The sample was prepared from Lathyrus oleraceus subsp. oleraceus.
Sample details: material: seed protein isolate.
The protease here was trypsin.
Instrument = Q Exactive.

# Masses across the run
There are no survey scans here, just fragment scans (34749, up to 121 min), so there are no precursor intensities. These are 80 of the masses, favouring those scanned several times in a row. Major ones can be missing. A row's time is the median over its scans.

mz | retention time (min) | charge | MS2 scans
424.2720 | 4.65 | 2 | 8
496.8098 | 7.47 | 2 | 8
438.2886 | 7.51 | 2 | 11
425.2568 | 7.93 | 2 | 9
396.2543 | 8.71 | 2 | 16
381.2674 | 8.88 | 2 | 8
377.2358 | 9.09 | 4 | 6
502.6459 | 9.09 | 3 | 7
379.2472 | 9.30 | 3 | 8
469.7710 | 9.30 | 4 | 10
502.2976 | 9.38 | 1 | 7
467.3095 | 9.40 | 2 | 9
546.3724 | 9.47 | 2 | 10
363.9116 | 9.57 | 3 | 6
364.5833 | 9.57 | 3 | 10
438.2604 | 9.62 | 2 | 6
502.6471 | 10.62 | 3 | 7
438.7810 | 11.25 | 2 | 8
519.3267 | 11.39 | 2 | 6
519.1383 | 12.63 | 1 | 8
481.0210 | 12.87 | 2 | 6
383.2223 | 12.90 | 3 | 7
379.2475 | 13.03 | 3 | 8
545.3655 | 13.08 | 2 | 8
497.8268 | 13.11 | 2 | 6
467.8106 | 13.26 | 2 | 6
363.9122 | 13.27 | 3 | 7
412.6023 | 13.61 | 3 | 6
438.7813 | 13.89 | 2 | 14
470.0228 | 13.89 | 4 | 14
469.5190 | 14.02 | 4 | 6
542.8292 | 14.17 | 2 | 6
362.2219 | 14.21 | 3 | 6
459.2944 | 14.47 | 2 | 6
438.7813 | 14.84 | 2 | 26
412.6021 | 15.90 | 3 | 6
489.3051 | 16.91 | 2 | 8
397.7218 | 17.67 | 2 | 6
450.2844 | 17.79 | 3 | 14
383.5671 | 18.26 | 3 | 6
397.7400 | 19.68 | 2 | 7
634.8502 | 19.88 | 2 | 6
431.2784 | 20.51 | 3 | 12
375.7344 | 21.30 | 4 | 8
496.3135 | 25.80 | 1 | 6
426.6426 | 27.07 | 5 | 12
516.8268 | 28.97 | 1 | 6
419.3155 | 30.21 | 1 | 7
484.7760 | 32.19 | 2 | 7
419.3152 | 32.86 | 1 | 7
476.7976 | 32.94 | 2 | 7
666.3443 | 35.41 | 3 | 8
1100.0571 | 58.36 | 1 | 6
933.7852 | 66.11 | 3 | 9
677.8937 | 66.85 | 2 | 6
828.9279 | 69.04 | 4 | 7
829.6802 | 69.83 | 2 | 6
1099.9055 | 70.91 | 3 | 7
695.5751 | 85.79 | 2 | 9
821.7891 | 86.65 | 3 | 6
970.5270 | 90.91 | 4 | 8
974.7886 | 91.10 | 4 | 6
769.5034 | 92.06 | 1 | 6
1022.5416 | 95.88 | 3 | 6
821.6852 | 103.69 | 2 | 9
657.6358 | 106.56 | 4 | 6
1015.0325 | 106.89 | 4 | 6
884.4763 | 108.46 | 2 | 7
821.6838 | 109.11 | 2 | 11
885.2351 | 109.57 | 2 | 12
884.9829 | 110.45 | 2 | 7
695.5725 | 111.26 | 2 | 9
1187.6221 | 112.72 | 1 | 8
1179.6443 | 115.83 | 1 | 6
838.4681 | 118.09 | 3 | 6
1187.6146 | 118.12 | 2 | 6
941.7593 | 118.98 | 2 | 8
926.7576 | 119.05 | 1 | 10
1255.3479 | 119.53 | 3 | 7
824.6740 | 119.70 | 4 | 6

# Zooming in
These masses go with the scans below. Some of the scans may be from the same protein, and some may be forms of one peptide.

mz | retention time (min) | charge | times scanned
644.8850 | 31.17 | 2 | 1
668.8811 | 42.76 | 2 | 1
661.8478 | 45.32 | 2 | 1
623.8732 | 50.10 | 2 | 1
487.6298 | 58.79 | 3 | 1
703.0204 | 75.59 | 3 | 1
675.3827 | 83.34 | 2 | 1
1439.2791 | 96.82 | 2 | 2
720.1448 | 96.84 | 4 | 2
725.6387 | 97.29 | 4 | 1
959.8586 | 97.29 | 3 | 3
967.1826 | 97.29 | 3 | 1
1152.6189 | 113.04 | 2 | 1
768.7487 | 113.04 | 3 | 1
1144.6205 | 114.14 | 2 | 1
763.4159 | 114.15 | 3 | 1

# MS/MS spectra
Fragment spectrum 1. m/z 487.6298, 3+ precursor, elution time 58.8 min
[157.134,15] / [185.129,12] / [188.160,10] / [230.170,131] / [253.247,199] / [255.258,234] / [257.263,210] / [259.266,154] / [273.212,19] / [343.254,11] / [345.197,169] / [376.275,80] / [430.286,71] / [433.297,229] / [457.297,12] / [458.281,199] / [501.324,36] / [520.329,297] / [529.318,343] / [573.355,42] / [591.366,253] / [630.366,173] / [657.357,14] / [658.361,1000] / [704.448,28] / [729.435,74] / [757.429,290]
Likeliest peptide: (+229.16)-DIAEVIASGK(+229.16)
Match probability: 99%
Runners-up: none found
Source protein: Uncharacterized protein (KIW84_062186, A0A9D5A5H5)
Peak assignments: [(376.275, "y1"), (433.297, "y2"), (520.329, "y3"), (591.366, "y4"), (704.448, "y5"), (345.197, "b1"), (458.281, "b2"), (529.318, "b3"), (658.361, "b4"), (757.429, "b5"), (573.355, "y4-H2O"), (430.286, "a2"), (501.324, "a3"), (630.366, "a4"), (729.435, "a5"), (157.134, "int. IA-CO"), (185.129, "int. IA"), (230.170, "cleaved tag")]

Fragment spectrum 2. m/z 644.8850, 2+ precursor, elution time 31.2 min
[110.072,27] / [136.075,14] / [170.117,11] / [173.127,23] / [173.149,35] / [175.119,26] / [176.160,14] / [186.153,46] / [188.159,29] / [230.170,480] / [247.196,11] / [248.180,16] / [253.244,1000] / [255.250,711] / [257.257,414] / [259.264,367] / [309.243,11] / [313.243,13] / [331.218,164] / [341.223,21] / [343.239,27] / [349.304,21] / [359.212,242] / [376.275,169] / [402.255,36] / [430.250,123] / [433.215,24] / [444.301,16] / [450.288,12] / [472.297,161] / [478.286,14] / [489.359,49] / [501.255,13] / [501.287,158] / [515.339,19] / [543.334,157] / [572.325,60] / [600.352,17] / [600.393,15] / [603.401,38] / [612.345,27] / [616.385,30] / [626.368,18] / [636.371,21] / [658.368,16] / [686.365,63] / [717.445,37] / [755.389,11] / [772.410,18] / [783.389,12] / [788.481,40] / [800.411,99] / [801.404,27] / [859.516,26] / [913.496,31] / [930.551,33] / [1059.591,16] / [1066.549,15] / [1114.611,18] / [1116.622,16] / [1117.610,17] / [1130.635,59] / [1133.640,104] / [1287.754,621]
Likeliest peptide: (+229.16)-EAAANNLK(+229.16)
Match probability: 99%
Runners-up: none found
Source protein: Phosphatase PP2A regulatory subunit A/Splicing factor 3B subunit 1-like HEAT repeat domain-containing protein (KIW84_066139, A0A9D4WGY5)
Peak assignments: [(376.275, "y1"), (489.359, "y2"), (603.401, "y3"), (717.445, "y4"), (788.481, "y5"), (859.516, "y6"), (930.551, "y7"), (359.212, "b1"), (430.250, "b2"), (501.287, "b3"), (572.325, "b4"), (686.365, "b5"), (800.411, "b6"), (913.496, "b7"), (783.389, "b6-NH3"), (331.218, "a1"), (402.255, "a2"), (658.368, "a5"), (772.410, "a6"), (636.371, "prec-NH3(2+)"), (230.170, "cleaved tag")]

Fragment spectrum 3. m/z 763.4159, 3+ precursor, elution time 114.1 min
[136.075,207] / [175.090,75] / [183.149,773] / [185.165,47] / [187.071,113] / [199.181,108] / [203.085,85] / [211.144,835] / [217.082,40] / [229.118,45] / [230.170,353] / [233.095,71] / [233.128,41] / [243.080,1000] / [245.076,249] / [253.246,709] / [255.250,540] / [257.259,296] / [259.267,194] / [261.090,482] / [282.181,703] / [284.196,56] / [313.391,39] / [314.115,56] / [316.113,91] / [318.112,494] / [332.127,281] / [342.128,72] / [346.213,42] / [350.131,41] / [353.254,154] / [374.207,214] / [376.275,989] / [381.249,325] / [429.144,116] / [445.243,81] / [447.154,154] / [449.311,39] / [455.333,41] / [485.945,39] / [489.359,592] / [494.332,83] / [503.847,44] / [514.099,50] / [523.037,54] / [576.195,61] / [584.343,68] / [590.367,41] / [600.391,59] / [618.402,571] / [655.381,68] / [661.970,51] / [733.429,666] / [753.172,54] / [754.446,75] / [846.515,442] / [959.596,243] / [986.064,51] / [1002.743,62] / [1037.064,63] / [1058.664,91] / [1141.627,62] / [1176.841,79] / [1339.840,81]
Likeliest peptide: (+42.01)-SMADEPLYPIAVLIDELK(+229.16)
Match probability: 99%
Runners-up: none found
Source protein: Phosphatase PP2A regulatory subunit A/Splicing factor 3B subunit 1-like HEAT repeat domain-containing protein (KIW84_066139, A0A9D4WGY5)
Peak assignments: [(376.275, "y1"), (489.359, "y2"), (618.402, "y3"), (733.429, "y4"), (846.515, "y5"), (959.596, "y6"), (1058.664, "y7"), (1339.840, "y10"), (261.090, "b2"), (332.127, "b3"), (447.154, "b4"), (576.195, "b5"), (600.391, "y3-H2O"), (243.080, "b2-H2O"), (314.115, "b3-H2O"), (429.144, "b4-H2O"), (233.095, "a2"), (175.090, "int. MA-CO"), (183.149, "int. PL-CO"), (187.071, "int. AD"), (203.085, "int. MA"), (211.144, "int. PL"), (217.082, "int. DE-CO"), (229.118, "int. ID"), (245.076, "int. DE"), (282.181, "int. PIA"), (284.196, "int. IAV"), (316.113, "int. ADE"), (318.112, "int. MAD"), (342.128, "int. DEP"), (374.207, "int. PLY"), (381.249, "int. PIAV"), (445.243, "int. YPIA"), (494.332, "int. PIAVL"), (584.343, "int. PLYPI"), (655.381, "int. PLYPIA"), (136.075, "immonium Y"), (230.170, "cleaved tag")]

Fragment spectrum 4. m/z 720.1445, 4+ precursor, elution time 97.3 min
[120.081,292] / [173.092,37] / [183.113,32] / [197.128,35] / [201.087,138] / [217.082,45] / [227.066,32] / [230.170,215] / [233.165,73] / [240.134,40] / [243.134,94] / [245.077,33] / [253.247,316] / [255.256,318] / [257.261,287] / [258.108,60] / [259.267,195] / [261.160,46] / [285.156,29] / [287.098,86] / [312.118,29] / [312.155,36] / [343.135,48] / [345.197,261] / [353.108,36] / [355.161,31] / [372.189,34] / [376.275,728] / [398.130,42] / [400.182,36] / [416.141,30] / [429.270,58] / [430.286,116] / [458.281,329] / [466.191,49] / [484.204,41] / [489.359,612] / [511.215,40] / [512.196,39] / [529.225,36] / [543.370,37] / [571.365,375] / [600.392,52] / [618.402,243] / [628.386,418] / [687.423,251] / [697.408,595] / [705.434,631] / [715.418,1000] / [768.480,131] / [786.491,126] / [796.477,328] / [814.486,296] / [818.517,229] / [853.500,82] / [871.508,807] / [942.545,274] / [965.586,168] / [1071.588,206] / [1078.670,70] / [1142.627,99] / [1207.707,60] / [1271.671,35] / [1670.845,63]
Likeliest peptide: (+229.16)-DILGSVGAEAEDGNIELFLSEIK(+229.16)
Match probability: 99%
Runners-up: none found
Source protein: Uncharacterized protein (KIW84_062186, A0A9D5A5H5)
Peak assignments: [(376.275, "y1"), (489.359, "y2"), (618.402, "y3"), (705.434, "y4"), (818.517, "y5"), (965.586, "y6"), (1078.670, "y7"), (1207.707, "y8"), (345.197, "b1"), (458.281, "b2"), (571.365, "b3"), (628.386, "b4"), (715.418, "b5"), (814.486, "b6"), (871.508, "b7"), (942.545, "b8"), (1071.588, "b9"), (1142.627, "b10"), (1271.671, "b11"), (1670.845, "b15"), (600.392, "y3-H2O"), (687.423, "y4-H2O"), (697.408, "b5-H2O"), (796.477, "b6-H2O"), (853.500, "b7-H2O"), (430.286, "a2"), (543.370, "a3"), (786.491, "a6"), (173.092, "int. AE-CO"), (201.087, "int. AE"), (217.082, "int. SE"), (227.066, "int. ED-H2O"), (233.165, "int. LF-CO"), (243.134, "int. IE"), (245.077, "int. ED"), (258.108, "int. GAE"), (261.160, "int. LF"), (285.156, "int. GNI"), (287.098, "int. DGN"), (400.182, "int. DGNI"), (416.141, "int. EDGN"), (120.081, "immonium F"), (230.170, "cleaved tag")]

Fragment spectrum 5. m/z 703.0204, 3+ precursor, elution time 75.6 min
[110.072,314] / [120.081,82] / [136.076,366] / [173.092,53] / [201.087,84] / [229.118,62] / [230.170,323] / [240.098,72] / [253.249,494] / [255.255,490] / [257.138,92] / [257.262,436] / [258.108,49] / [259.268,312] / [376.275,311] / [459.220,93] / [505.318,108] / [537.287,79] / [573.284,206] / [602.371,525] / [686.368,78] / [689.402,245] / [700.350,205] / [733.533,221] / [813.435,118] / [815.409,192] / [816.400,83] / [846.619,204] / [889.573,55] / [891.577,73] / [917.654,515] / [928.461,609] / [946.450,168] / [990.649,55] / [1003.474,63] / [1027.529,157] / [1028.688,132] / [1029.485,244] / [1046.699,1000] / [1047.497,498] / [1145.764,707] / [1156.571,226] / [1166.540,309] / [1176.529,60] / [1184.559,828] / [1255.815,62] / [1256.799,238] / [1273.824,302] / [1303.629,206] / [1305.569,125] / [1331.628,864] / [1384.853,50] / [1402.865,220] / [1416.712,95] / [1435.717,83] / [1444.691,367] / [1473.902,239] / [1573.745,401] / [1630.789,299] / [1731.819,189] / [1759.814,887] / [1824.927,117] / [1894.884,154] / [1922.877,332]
Likeliest peptide: [+229.1629]-GYSYLDVC[+45.9877]EISPEK[+229.1629]
Match probability: 90%
Runners-up: none found
Source protein: Acireductone dioxygenase (KIW84_065540, A0A9D4WFT0)
Peak assignments: [(376.275, "y1"), (505.318, "y2"), (602.371, "y3"), (689.402, "y4"), (537.287, "b3"), (700.350, "b4"), (813.435, "b5"), (928.461, "b6"), (1027.529, "b7"), (1176.529, "b8"), (1305.569, "b9"), (136.076, "immonium Y"), (230.170, "cleaved tag")]
Probably co-isolated: (+229.16)-NNDLEMTHFIEGEYLAEQVEAIK(+229.16)K(+229.16) (5+), giving b3 573.284, b4 686.368, y2 733.533, b5 815.409, y3 846.619, y4 917.654, b6 946.450, y5 1046.699, b7 1047.497, y6 1145.764, b8 1184.559, y7 1273.824, b9 1331.628, y8 1402.865, y9 1473.902, b11 1573.745, b13 1759.814, b14 1922.877

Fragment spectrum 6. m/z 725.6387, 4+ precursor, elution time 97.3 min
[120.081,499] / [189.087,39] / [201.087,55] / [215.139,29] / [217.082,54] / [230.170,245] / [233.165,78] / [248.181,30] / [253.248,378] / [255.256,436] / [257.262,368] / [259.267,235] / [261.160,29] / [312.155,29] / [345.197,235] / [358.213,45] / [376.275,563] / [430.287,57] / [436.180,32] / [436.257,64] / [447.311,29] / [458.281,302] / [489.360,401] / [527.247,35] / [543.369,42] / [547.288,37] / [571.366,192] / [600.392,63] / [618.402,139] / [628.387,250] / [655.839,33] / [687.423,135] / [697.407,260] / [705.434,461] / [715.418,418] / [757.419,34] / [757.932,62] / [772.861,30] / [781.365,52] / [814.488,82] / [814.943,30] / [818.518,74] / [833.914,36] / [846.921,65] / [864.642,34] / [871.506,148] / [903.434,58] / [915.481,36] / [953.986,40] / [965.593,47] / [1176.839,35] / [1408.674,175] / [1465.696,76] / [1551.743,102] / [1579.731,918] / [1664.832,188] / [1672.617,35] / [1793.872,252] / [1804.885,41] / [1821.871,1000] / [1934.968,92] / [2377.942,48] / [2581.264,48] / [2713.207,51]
Relative to scan 4, the neutral mass is about 21.98 Da heavier. The peaks in common include that scan's b6, b7, y1, y2, y3, y4, y5 and y6.
Likeliest peptide: (+229.16)-DILGSVGAEAEDGNIELFLSEIK(+229.16), carrying a sodium ion in place of a proton (+21.982 Da) at an undetermined site
Match probability: 90%
Runners-up: none found
Source protein: Uncharacterized protein (KIW84_062186, A0A9D5A5H5)
Peak assignments: [(376.275, "y1"), (489.360, "y2"), (618.402, "y3"), (705.434, "y4"), (818.518, "y5"), (965.593, "y6"), (345.197, "b1"), (458.281, "b2"), (571.366, "b3"), (628.387, "b4"), (715.418, "b5"), (814.488, "b6"), (871.506, "b7"), (1408.674, "b12"), (1465.696, "b13"), (1579.731, "b14"), (1821.871, "b16"), (1934.968, "b17"), (600.392, "y3-H2O"), (687.423, "y4-H2O"), (697.407, "b5-H2O"), (430.287, "a2"), (543.369, "a3"), (1551.743, "a14"), (1793.872, "a16"), (189.087, "int. SE-CO"), (201.087, "int. AE"), (217.082, "int. SE"), (233.165, "int. LF-CO"), (261.160, "int. LF"), (120.081, "immonium F"), (230.170, "cleaved tag")]

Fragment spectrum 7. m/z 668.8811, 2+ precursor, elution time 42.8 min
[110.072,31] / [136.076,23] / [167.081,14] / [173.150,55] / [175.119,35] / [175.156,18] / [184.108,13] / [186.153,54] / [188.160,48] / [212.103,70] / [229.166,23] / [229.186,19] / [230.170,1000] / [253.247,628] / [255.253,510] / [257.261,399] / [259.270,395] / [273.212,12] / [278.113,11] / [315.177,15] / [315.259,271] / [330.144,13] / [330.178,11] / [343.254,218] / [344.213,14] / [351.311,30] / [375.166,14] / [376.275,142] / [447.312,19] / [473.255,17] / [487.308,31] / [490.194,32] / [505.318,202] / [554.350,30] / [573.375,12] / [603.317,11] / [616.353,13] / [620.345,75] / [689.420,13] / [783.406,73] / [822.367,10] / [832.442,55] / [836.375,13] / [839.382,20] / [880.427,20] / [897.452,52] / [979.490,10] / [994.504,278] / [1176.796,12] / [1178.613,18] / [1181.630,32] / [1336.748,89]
Likeliest peptide: (+229.16)-LPNYDEK(+229.16)
Match probability: 99%
Runners-up: none found
Source protein: Acireductone dioxygenase (KIW84_065540, A0A9D4WFT0)
Peak assignments: [(376.275, "y1"), (505.318, "y2"), (620.345, "y3"), (783.406, "y4"), (897.452, "y5"), (994.504, "y6"), (343.254, "b1"), (554.350, "b3"), (832.442, "b5"), (487.308, "y2-H2O"), (603.317, "y3-NH3"), (880.427, "y5-NH3"), (315.259, "a1"), (1336.748, "prec"), (375.166, "int. PNY"), (490.194, "int. PNYD"), (136.076, "immonium Y"), (230.170, "cleaved tag")]

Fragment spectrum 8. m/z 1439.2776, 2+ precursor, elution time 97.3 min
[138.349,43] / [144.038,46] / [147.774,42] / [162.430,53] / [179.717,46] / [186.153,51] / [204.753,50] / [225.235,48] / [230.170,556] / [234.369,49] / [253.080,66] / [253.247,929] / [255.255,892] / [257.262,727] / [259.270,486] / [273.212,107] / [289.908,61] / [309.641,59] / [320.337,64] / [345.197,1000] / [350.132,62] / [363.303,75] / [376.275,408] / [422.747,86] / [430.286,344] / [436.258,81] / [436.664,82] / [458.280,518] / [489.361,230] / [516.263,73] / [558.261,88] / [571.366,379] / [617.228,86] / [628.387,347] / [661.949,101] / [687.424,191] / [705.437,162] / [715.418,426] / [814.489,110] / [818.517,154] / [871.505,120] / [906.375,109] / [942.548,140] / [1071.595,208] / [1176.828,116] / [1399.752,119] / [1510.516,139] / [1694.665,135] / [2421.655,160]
The same neutral mass as scan 4, at another charge and at about the same time. Recurring here: scan 4's b6, b7, b8, b9, y1, y2, y4 and y5.
Likeliest peptide: (+229.16)-DILGSVGAEAEDGNIELFLSEIK(+229.16)
Match probability: 99%
Runners-up: none found
Source protein: Uncharacterized protein (KIW84_062186, A0A9D5A5H5)
Peak assignments: [(376.275, "y1"), (489.361, "y2"), (705.437, "y4"), (818.517, "y5"), (345.197, "b1"), (458.280, "b2"), (571.366, "b3"), (628.387, "b4"), (715.418, "b5"), (814.489, "b6"), (871.505, "b7"), (942.548, "b8"), (1071.595, "b9"), (687.424, "y4-H2O"), (430.286, "a2"), (230.170, "cleaved tag")]

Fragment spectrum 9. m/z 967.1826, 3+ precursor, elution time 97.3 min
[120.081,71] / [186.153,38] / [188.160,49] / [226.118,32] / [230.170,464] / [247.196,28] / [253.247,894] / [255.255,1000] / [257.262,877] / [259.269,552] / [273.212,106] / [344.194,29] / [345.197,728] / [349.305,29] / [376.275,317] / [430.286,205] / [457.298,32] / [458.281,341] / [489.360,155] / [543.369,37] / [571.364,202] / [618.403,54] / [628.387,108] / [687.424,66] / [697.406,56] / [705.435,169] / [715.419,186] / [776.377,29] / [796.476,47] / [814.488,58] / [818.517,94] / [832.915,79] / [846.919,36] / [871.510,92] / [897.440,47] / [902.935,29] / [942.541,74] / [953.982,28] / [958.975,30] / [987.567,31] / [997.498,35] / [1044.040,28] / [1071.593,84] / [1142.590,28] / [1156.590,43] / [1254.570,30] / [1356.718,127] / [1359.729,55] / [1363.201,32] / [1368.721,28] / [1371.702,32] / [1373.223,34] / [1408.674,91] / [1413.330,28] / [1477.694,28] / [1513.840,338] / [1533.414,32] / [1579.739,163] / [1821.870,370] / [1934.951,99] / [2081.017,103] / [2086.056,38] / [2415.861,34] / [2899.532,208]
Same neutral mass as scan 6, in a different charge state and at about the same time. A modification may sit on another residue here, which would move the fragments between the two sites. The peaks in common include scan 6's b14, b16, b17, y1, y2, y3, y4 and y5.
Likeliest peptide: (+229.16)-DILGSVGAEAEDGNIELFLSEIK(+229.16) with a sodium ion in place of a proton (+21.982 Da); the site is not settled
Match probability: 90%
Runners-up: none found
Source protein: Uncharacterized protein (KIW84_062186, A0A9D5A5H5)
Peak assignments: [(376.275, "y1"), (489.360, "y2"), (618.403, "y3"), (705.435, "y4"), (818.517, "y5"), (2086.056, "y17"), (345.197, "b1"), (458.281, "b2"), (571.364, "b3"), (628.387, "b4"), (715.419, "b5"), (814.488, "b6"), (871.510, "b7"), (942.541, "b8"), (1071.593, "b9"), (1408.674, "b12"), (1579.739, "b14"), (1821.870, "b16"), (1934.951, "b17"), (687.424, "y4-H2O"), (697.406, "b5-H2O"), (796.476, "b6-H2O"), (430.286, "a2"), (543.369, "a3"), (2899.532, "prec"), (120.081, "immonium F"), (230.170, "cleaved tag")]

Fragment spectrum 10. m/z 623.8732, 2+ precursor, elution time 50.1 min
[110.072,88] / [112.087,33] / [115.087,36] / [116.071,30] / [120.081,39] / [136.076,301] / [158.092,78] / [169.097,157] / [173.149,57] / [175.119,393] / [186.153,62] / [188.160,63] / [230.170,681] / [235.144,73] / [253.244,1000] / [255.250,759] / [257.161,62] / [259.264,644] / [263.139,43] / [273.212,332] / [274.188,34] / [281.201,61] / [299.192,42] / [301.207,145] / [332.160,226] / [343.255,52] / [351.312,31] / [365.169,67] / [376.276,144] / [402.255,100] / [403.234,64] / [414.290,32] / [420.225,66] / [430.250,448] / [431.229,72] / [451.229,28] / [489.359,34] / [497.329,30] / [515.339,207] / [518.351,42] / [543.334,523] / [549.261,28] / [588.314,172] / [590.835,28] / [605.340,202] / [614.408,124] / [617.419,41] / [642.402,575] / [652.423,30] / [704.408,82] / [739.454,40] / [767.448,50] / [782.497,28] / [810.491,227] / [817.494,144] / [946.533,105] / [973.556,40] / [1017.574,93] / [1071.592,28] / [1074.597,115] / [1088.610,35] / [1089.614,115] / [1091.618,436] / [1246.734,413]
Likeliest peptide: (+229.16)-AELVPAYVR
Match probability: 99%
Runners-up: none found
Source protein: Phosphatase PP2A regulatory subunit A/Splicing factor 3B subunit 1-like HEAT repeat domain-containing protein (KIW84_066139, A0A9D4WGY5)
Peak assignments: [(175.119, "y1"), (274.188, "y2"), (605.340, "y5"), (704.408, "y6"), (817.494, "y7"), (946.533, "y8"), (301.207, "b1"), (430.250, "b2"), (543.334, "b3"), (642.402, "b4"), (739.454, "b5"), (810.491, "b6"), (973.556, "b7"), (158.092, "y1-NH3"), (257.161, "y2-NH3"), (420.225, "y3-NH3"), (588.314, "y5-NH3"), (273.212, "a1"), (402.255, "a2"), (515.339, "a3"), (614.408, "a4"), (782.497, "a6"), (1246.734, "prec"), (169.097, "int. PA"), (235.144, "int. YV-CO"), (263.139, "int. YV"), (332.160, "int. PAY"), (431.229, "int. VPAY"), (112.087, "immonium R-NH3"), (136.076, "immonium Y"), (230.170, "cleaved tag")]

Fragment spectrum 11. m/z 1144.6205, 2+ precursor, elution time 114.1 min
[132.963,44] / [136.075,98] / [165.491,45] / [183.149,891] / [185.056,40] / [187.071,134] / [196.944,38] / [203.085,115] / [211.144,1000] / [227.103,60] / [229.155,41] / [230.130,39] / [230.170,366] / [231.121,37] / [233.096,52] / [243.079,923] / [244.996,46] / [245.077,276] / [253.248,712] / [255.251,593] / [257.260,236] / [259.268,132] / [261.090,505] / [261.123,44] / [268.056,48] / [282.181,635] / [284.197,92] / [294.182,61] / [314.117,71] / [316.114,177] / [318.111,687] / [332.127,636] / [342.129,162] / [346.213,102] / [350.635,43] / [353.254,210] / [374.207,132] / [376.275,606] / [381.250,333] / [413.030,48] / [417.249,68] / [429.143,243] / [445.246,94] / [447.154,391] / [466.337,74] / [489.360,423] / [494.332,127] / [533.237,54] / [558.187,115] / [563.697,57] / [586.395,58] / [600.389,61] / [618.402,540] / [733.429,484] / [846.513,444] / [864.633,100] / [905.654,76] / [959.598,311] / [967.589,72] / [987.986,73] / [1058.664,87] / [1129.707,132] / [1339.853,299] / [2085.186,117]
The same neutral mass as scan 3, at another charge and at about the same time. Shared peaks include scan 3's b4, y1, y2, y3, y4, y5, y6 and y7.
Likeliest peptide: (+42.01)-SMADEPLYPIAVLIDELK(+229.16)
Match probability: 99%
Runners-up: none found
Source protein: Phosphatase PP2A regulatory subunit A/Splicing factor 3B subunit 1-like HEAT repeat domain-containing protein (KIW84_066139, A0A9D4WGY5)
Peak assignments: [(376.275, "y1"), (489.360, "y2"), (618.402, "y3"), (733.429, "y4"), (846.513, "y5"), (959.598, "y6"), (1058.664, "y7"), (1129.707, "y8"), (261.090, "b2"), (332.127, "b3"), (447.154, "b4"), (600.389, "y3-H2O"), (243.079, "b2-H2O"), (314.117, "b3-H2O"), (429.143, "b4-H2O"), (558.187, "b5-H2O"), (233.096, "a2"), (183.149, "int. PL-CO"), (187.071, "int. AD"), (203.085, "int. MA"), (211.144, "int. PL"), (227.103, "int. EP"), (245.077, "int. DE"), (261.123, "int. YP"), (282.181, "int. PIA"), (284.197, "int. IAV"), (316.114, "int. ADE"), (318.111, "int. MAD"), (342.129, "int. DEP"), (374.207, "int. PLY"), (381.250, "int. PIAV"), (445.246, "int. YPIA"), (494.332, "int. PIAVL"), (136.075, "immonium Y"), (230.170, "cleaved tag")]

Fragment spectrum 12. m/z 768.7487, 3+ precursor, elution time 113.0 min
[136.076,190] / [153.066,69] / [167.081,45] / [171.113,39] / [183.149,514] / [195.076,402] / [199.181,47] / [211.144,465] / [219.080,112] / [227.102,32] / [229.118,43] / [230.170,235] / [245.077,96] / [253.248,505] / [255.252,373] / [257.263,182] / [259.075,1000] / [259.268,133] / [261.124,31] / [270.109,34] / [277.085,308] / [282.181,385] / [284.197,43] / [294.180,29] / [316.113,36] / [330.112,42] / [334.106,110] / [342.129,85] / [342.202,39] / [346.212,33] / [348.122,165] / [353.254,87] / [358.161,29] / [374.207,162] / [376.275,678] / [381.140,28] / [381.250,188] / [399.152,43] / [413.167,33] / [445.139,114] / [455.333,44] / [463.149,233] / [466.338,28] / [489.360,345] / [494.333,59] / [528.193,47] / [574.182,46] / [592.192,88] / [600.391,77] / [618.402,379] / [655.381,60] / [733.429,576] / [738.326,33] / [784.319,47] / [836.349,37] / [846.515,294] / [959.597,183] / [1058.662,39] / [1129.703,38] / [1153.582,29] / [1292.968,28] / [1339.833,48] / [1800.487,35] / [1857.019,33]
Relative to scan 11, this peptide measures about 16.00 Da heavier. The peaks in common include that scan's y1, y2, y3, y4, y5, y6, y7 and y8. Moved by the same mass: that scan's b2 to 277.085, b3 to 348.122, b4 to 463.149.
Likeliest peptide: (+42.01)-SM(+15.99)ADEPLYPIAVLIDELK(+229.16)
Match probability: 99%
Runners-up: none found
Source protein: Phosphatase PP2A regulatory subunit A/Splicing factor 3B subunit 1-like HEAT repeat domain-containing protein (KIW84_066139, A0A9D4WGY5)
Peak assignments: [(376.275, "y1"), (489.360, "y2"), (618.402, "y3"), (733.429, "y4"), (846.515, "y5"), (959.597, "y6"), (1058.662, "y7"), (1129.703, "y8"), (1339.833, "y10"), (277.085, "b2"), (348.122, "b3"), (463.149, "b4"), (592.192, "b5"), (600.391, "y3-H2O"), (259.075, "b2-H2O"), (330.112, "b3-H2O"), (399.152, "b4-CH4SO"), (445.139, "b4-H2O"), (528.193, "b5-CH4SO"), (574.182, "b5-H2O"), (738.326, "b7-CH4SO"), (784.319, "b7-H2O"), (171.113, "int. AV"), (183.149, "int. PL-CO"), (211.144, "int. PL"), (219.080, "int. M(+15.99)A"), (227.102, "int. EP"), (229.118, "int. ID"), (245.077, "int. DE"), (261.124, "int. YP"), (282.181, "int. PIA"), (284.197, "int. IAV"), (316.113, "int. ADE"), (334.106, "int. M(+15.99)AD"), (342.129, "int. DEP"), (342.202, "int. LID"), (358.161, "int. IDE"), (374.207, "int. PLY"), (381.250, "int. PIAV"), (413.167, "int. ADEP"), (494.333, "int. PIAVL"), (655.381, "int. PLYPIA"), (136.076, "immonium Y"), (230.170, "cleaved tag")]

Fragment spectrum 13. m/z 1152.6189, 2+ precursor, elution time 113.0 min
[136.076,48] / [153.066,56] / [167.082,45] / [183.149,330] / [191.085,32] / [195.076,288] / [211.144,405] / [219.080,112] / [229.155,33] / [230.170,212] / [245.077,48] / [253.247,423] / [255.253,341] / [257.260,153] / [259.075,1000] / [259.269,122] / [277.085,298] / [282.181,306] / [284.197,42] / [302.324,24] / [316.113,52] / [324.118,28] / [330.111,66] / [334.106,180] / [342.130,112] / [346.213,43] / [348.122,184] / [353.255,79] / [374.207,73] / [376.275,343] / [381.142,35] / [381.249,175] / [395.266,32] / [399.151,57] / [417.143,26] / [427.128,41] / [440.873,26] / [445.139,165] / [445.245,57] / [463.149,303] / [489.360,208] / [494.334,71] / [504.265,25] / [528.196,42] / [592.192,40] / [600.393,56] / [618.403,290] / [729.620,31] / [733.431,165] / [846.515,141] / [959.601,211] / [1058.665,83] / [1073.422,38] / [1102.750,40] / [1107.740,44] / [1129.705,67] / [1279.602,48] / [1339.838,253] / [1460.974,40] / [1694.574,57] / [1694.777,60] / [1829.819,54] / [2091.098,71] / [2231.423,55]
Same neutral mass as scan 12, at another charge and at about the same time. The peaks in common include that scan's y2, y3, y4, y5, y6, y7, y8 and y10.
Likeliest peptide: (+42.01)-SM(+15.99)ADEPLYPIAVLIDELK(+229.16)
Match probability: 99%
Runners-up: none found
Source protein: Phosphatase PP2A regulatory subunit A/Splicing factor 3B subunit 1-like HEAT repeat domain-containing protein (KIW84_066139, A0A9D4WGY5)
Peak assignments: [(376.275, "y1"), (489.360, "y2"), (618.403, "y3"), (733.431, "y4"), (846.515, "y5"), (959.601, "y6"), (1058.665, "y7"), (1129.705, "y8"), (1339.838, "y10"), (277.085, "b2"), (348.122, "b3"), (463.149, "b4"), (592.192, "b5"), (600.393, "y3-H2O"), (259.075, "b2-H2O"), (330.111, "b3-H2O"), (399.151, "b4-CH4SO"), (445.139, "b4-H2O"), (528.196, "b5-CH4SO"), (183.149, "int. PL-CO"), (191.085, "int. M(+15.99)A-CO"), (211.144, "int. PL"), (219.080, "int. M(+15.99)A"), (245.077, "int. DE"), (282.181, "int. PIA"), (284.197, "int. IAV"), (316.113, "int. ADE"), (324.118, "int. DEP-H2O"), (334.106, "int. M(+15.99)AD"), (342.130, "int. DEP"), (374.207, "int. PLY"), (381.249, "int. PIAV"), (445.245, "int. YPIA"), (494.334, "int. PIAVL"), (136.076, "immonium Y"), (230.170, "cleaved tag")]

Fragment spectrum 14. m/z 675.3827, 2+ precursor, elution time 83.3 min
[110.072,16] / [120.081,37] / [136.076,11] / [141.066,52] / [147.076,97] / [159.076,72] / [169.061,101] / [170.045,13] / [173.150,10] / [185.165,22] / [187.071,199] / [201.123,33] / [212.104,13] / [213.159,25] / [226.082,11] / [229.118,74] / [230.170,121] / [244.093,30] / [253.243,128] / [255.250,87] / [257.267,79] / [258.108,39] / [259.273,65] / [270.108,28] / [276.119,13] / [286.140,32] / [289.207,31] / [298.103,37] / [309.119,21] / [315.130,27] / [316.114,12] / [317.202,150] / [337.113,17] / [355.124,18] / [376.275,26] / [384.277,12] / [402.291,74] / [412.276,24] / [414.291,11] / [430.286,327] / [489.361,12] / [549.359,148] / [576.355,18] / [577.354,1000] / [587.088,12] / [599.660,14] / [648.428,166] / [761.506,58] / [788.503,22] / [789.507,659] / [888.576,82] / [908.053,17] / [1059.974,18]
Likeliest peptide: (+229.16)-SLFVLVEGEGA
Match probability: 99%
Runners-up: none found
Source protein: adenine phosphoribosyltransferase (KIW84_051367, A0A9D5ADT9)
Peak assignments: [(147.076, "y2"), (276.119, "y3"), (317.202, "b1"), (430.286, "b2"), (577.354, "b3"), (789.507, "b5"), (888.576, "b6"), (258.108, "y3-H2O"), (315.130, "y4-H2O"), (412.276, "b2-H2O"), (289.207, "a1"), (402.291, "a2"), (549.359, "a3"), (159.076, "int. EG-CO"), (169.061, "int. EG-H2O"), (185.165, "int. VL-CO"), (187.071, "int. EG"), (201.123, "int. VE-CO"), (213.159, "int. VL"), (226.082, "int. GEG-H2O"), (229.118, "int. VE"), (244.093, "int. GEG"), (286.140, "int. VEG"), (298.103, "int. EGE-H2O"), (316.114, "int. EGE"), (120.081, "immonium F"), (230.170, "cleaved tag")]

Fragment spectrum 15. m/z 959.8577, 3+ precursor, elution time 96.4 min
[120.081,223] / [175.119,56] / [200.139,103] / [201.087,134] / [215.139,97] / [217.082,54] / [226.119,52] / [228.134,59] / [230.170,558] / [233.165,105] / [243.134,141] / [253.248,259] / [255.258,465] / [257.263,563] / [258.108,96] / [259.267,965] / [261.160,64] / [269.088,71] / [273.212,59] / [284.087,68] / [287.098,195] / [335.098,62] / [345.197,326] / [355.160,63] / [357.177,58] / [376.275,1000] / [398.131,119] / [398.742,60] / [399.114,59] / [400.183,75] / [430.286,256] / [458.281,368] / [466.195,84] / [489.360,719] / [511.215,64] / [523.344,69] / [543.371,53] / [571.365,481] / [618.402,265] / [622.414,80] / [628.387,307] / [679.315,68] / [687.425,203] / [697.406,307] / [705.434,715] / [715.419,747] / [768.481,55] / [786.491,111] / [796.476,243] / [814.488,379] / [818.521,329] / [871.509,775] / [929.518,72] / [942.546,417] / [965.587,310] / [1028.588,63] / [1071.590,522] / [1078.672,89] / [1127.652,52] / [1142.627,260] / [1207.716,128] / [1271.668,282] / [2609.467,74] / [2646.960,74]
The same neutral mass as scan 4, in a different charge state. Recurring here: scan 4's y1, y2, y3, y4, y5, y6, y7 and y8.
Likeliest peptide: (+229.16)-DILGSVGAEAEDGNIELFLSEIK(+229.16)
Match probability: 99%
Runners-up: none found
Source protein: Uncharacterized protein (KIW84_062186, A0A9D5A5H5)
Peak assignments: [(376.275, "y1"), (489.360, "y2"), (618.402, "y3"), (705.434, "y4"), (818.521, "y5"), (965.587, "y6"), (1078.672, "y7"), (1207.716, "y8"), (345.197, "b1"), (458.281, "b2"), (571.365, "b3"), (628.387, "b4"), (715.419, "b5"), (814.488, "b6"), (871.509, "b7"), (942.546, "b8"), (1071.590, "b9"), (1142.627, "b10"), (1271.668, "b11"), (687.425, "y4-H2O"), (697.406, "b5-H2O"), (796.476, "b6-H2O"), (430.286, "a2"), (543.371, "a3"), (786.491, "a6"), (200.139, "int. NI-CO"), (201.087, "int. AE"), (215.139, "int. IE-CO"), (217.082, "int. SE"), (228.134, "int. NI"), (233.165, "int. LF-CO"), (243.134, "int. IE"), (258.108, "int. GAE"), (261.160, "int. LF"), (287.098, "int. DGN"), (357.177, "int. NIE"), (400.183, "int. DGNI"), (120.081, "immonium F"), (230.170, "cleaved tag")]

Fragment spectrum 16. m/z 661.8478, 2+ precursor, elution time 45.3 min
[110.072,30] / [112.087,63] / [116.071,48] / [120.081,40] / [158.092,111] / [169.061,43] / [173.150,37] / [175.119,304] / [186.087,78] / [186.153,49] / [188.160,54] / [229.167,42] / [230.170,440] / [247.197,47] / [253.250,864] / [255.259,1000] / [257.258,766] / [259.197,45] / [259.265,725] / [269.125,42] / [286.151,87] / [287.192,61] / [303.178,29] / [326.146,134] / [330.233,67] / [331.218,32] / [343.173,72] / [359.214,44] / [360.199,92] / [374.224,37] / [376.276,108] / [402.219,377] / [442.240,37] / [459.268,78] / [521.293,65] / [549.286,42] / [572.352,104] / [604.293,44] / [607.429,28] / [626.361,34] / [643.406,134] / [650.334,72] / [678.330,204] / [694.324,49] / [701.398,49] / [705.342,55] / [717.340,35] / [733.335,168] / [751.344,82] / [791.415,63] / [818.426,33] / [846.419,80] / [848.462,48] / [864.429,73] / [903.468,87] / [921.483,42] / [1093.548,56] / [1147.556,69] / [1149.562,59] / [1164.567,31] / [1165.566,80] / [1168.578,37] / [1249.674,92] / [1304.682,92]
Likeliest peptide: (+229.16)-TAEM(+15.99)WRQR
Match probability: 80%
Runners-up: none found
Peak assignments: [(175.119, "y1"), (303.178, "y2"), (331.218, "b1"), (678.330, "b4"), (158.092, "y1-NH3"), (286.151, "y2-NH3"), (650.334, "a4"), (112.087, "immonium R-NH3"), (230.170, "cleaved tag")]

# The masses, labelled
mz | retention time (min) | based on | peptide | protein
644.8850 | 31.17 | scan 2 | (+229.16)-EAAANNLK(+229.16) | Phosphatase PP2A regulatory subunit A/Splicing factor 3B subunit 1-like HEAT repeat domain-containing protein (A0A9D4WGY5)
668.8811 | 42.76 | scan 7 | (+229.16)-LPNYDEK(+229.16) | Acireductone dioxygenase (A0A9D4WFT0)
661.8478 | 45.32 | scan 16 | (+229.16)-TAEM(+15.99)WRQR (uncertain) | -
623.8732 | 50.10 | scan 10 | (+229.16)-AELVPAYVR | Phosphatase PP2A regulatory subunit A/Splicing factor 3B subunit 1-like HEAT repeat domain-containing protein (A0A9D4WGY5)
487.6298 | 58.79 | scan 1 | (+229.16)-DIAEVIASGK(+229.16) | Uncharacterized protein (A0A9D5A5H5)
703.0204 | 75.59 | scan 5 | [+229.1629]-GYSYLDVC[+45.9877]EISPEK[+229.1629] | Acireductone dioxygenase (A0A9D4WFT0)
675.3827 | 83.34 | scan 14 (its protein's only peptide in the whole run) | (+229.16)-SLFVLVEGEGA | adenine phosphoribosyltransferase (A0A9D5ADT9) (rests on one peptide)
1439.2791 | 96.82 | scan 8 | (+229.16)-DILGSVGAEAEDGNIELFLSEIK(+229.16) | Uncharacterized protein (A0A9D5A5H5)
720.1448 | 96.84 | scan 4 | (+229.16)-DILGSVGAEAEDGNIELFLSEIK(+229.16) | Uncharacterized protein (A0A9D5A5H5)
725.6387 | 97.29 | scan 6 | (+229.16)-DILGSVGAEAEDGNIELFLSEIK(+229.16) with a sodium ion in place of a proton (+21.982 Da); the site is not settled | Uncharacterized protein (A0A9D5A5H5)
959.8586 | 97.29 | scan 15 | (+229.16)-DILGSVGAEAEDGNIELFLSEIK(+229.16) | Uncharacterized protein (A0A9D5A5H5)
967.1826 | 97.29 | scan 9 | (+229.16)-DILGSVGAEAEDGNIELFLSEIK(+229.16) and a sodium ion in place of a proton (+21.982 Da), position not fixed by the fragments | Uncharacterized protein (A0A9D5A5H5)
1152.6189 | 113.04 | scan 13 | (+42.01)-SM(+15.99)ADEPLYPIAVLIDELK(+229.16) | Phosphatase PP2A regulatory subunit A/Splicing factor 3B subunit 1-like HEAT repeat domain-containing protein (A0A9D4WGY5)
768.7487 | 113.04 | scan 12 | (+42.01)-SM(+15.99)ADEPLYPIAVLIDELK(+229.16) | Phosphatase PP2A regulatory subunit A/Splicing factor 3B subunit 1-like HEAT repeat domain-containing protein (A0A9D4WGY5)
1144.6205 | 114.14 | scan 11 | (+42.01)-SMADEPLYPIAVLIDELK(+229.16) | Phosphatase PP2A regulatory subunit A/Splicing factor 3B subunit 1-like HEAT repeat domain-containing protein (A0A9D4WGY5)
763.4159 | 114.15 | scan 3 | (+42.01)-SMADEPLYPIAVLIDELK(+229.16) | Phosphatase PP2A regulatory subunit A/Splicing factor 3B subunit 1-like HEAT repeat domain-containing protein (A0A9D4WGY5)

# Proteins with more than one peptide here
- Scans 1, 4, 6, 8, 9 and 15: 2 peptides of Uncharacterized protein (KIW84_062186, A0A9D5A5H5). These scans cover residues 25-47 and 50-59 of its 116 residues.
- Scans 2, 3, 10, 11, 12 and 13: 3 peptides of Phosphatase PP2A regulatory subunit A/Splicing factor 3B subunit 1-like HEAT repeat domain-containing protein (KIW84_066139, A0A9D4WGY5). These scans cover residues 2-19, 279-287 and 454-461 of its 587 residues.
- Scans 5 and 7: 2 peptides of Acireductone dioxygenase (KIW84_065540, A0A9D4WFT0). These scans cover residues 69-89 of its 198 residues.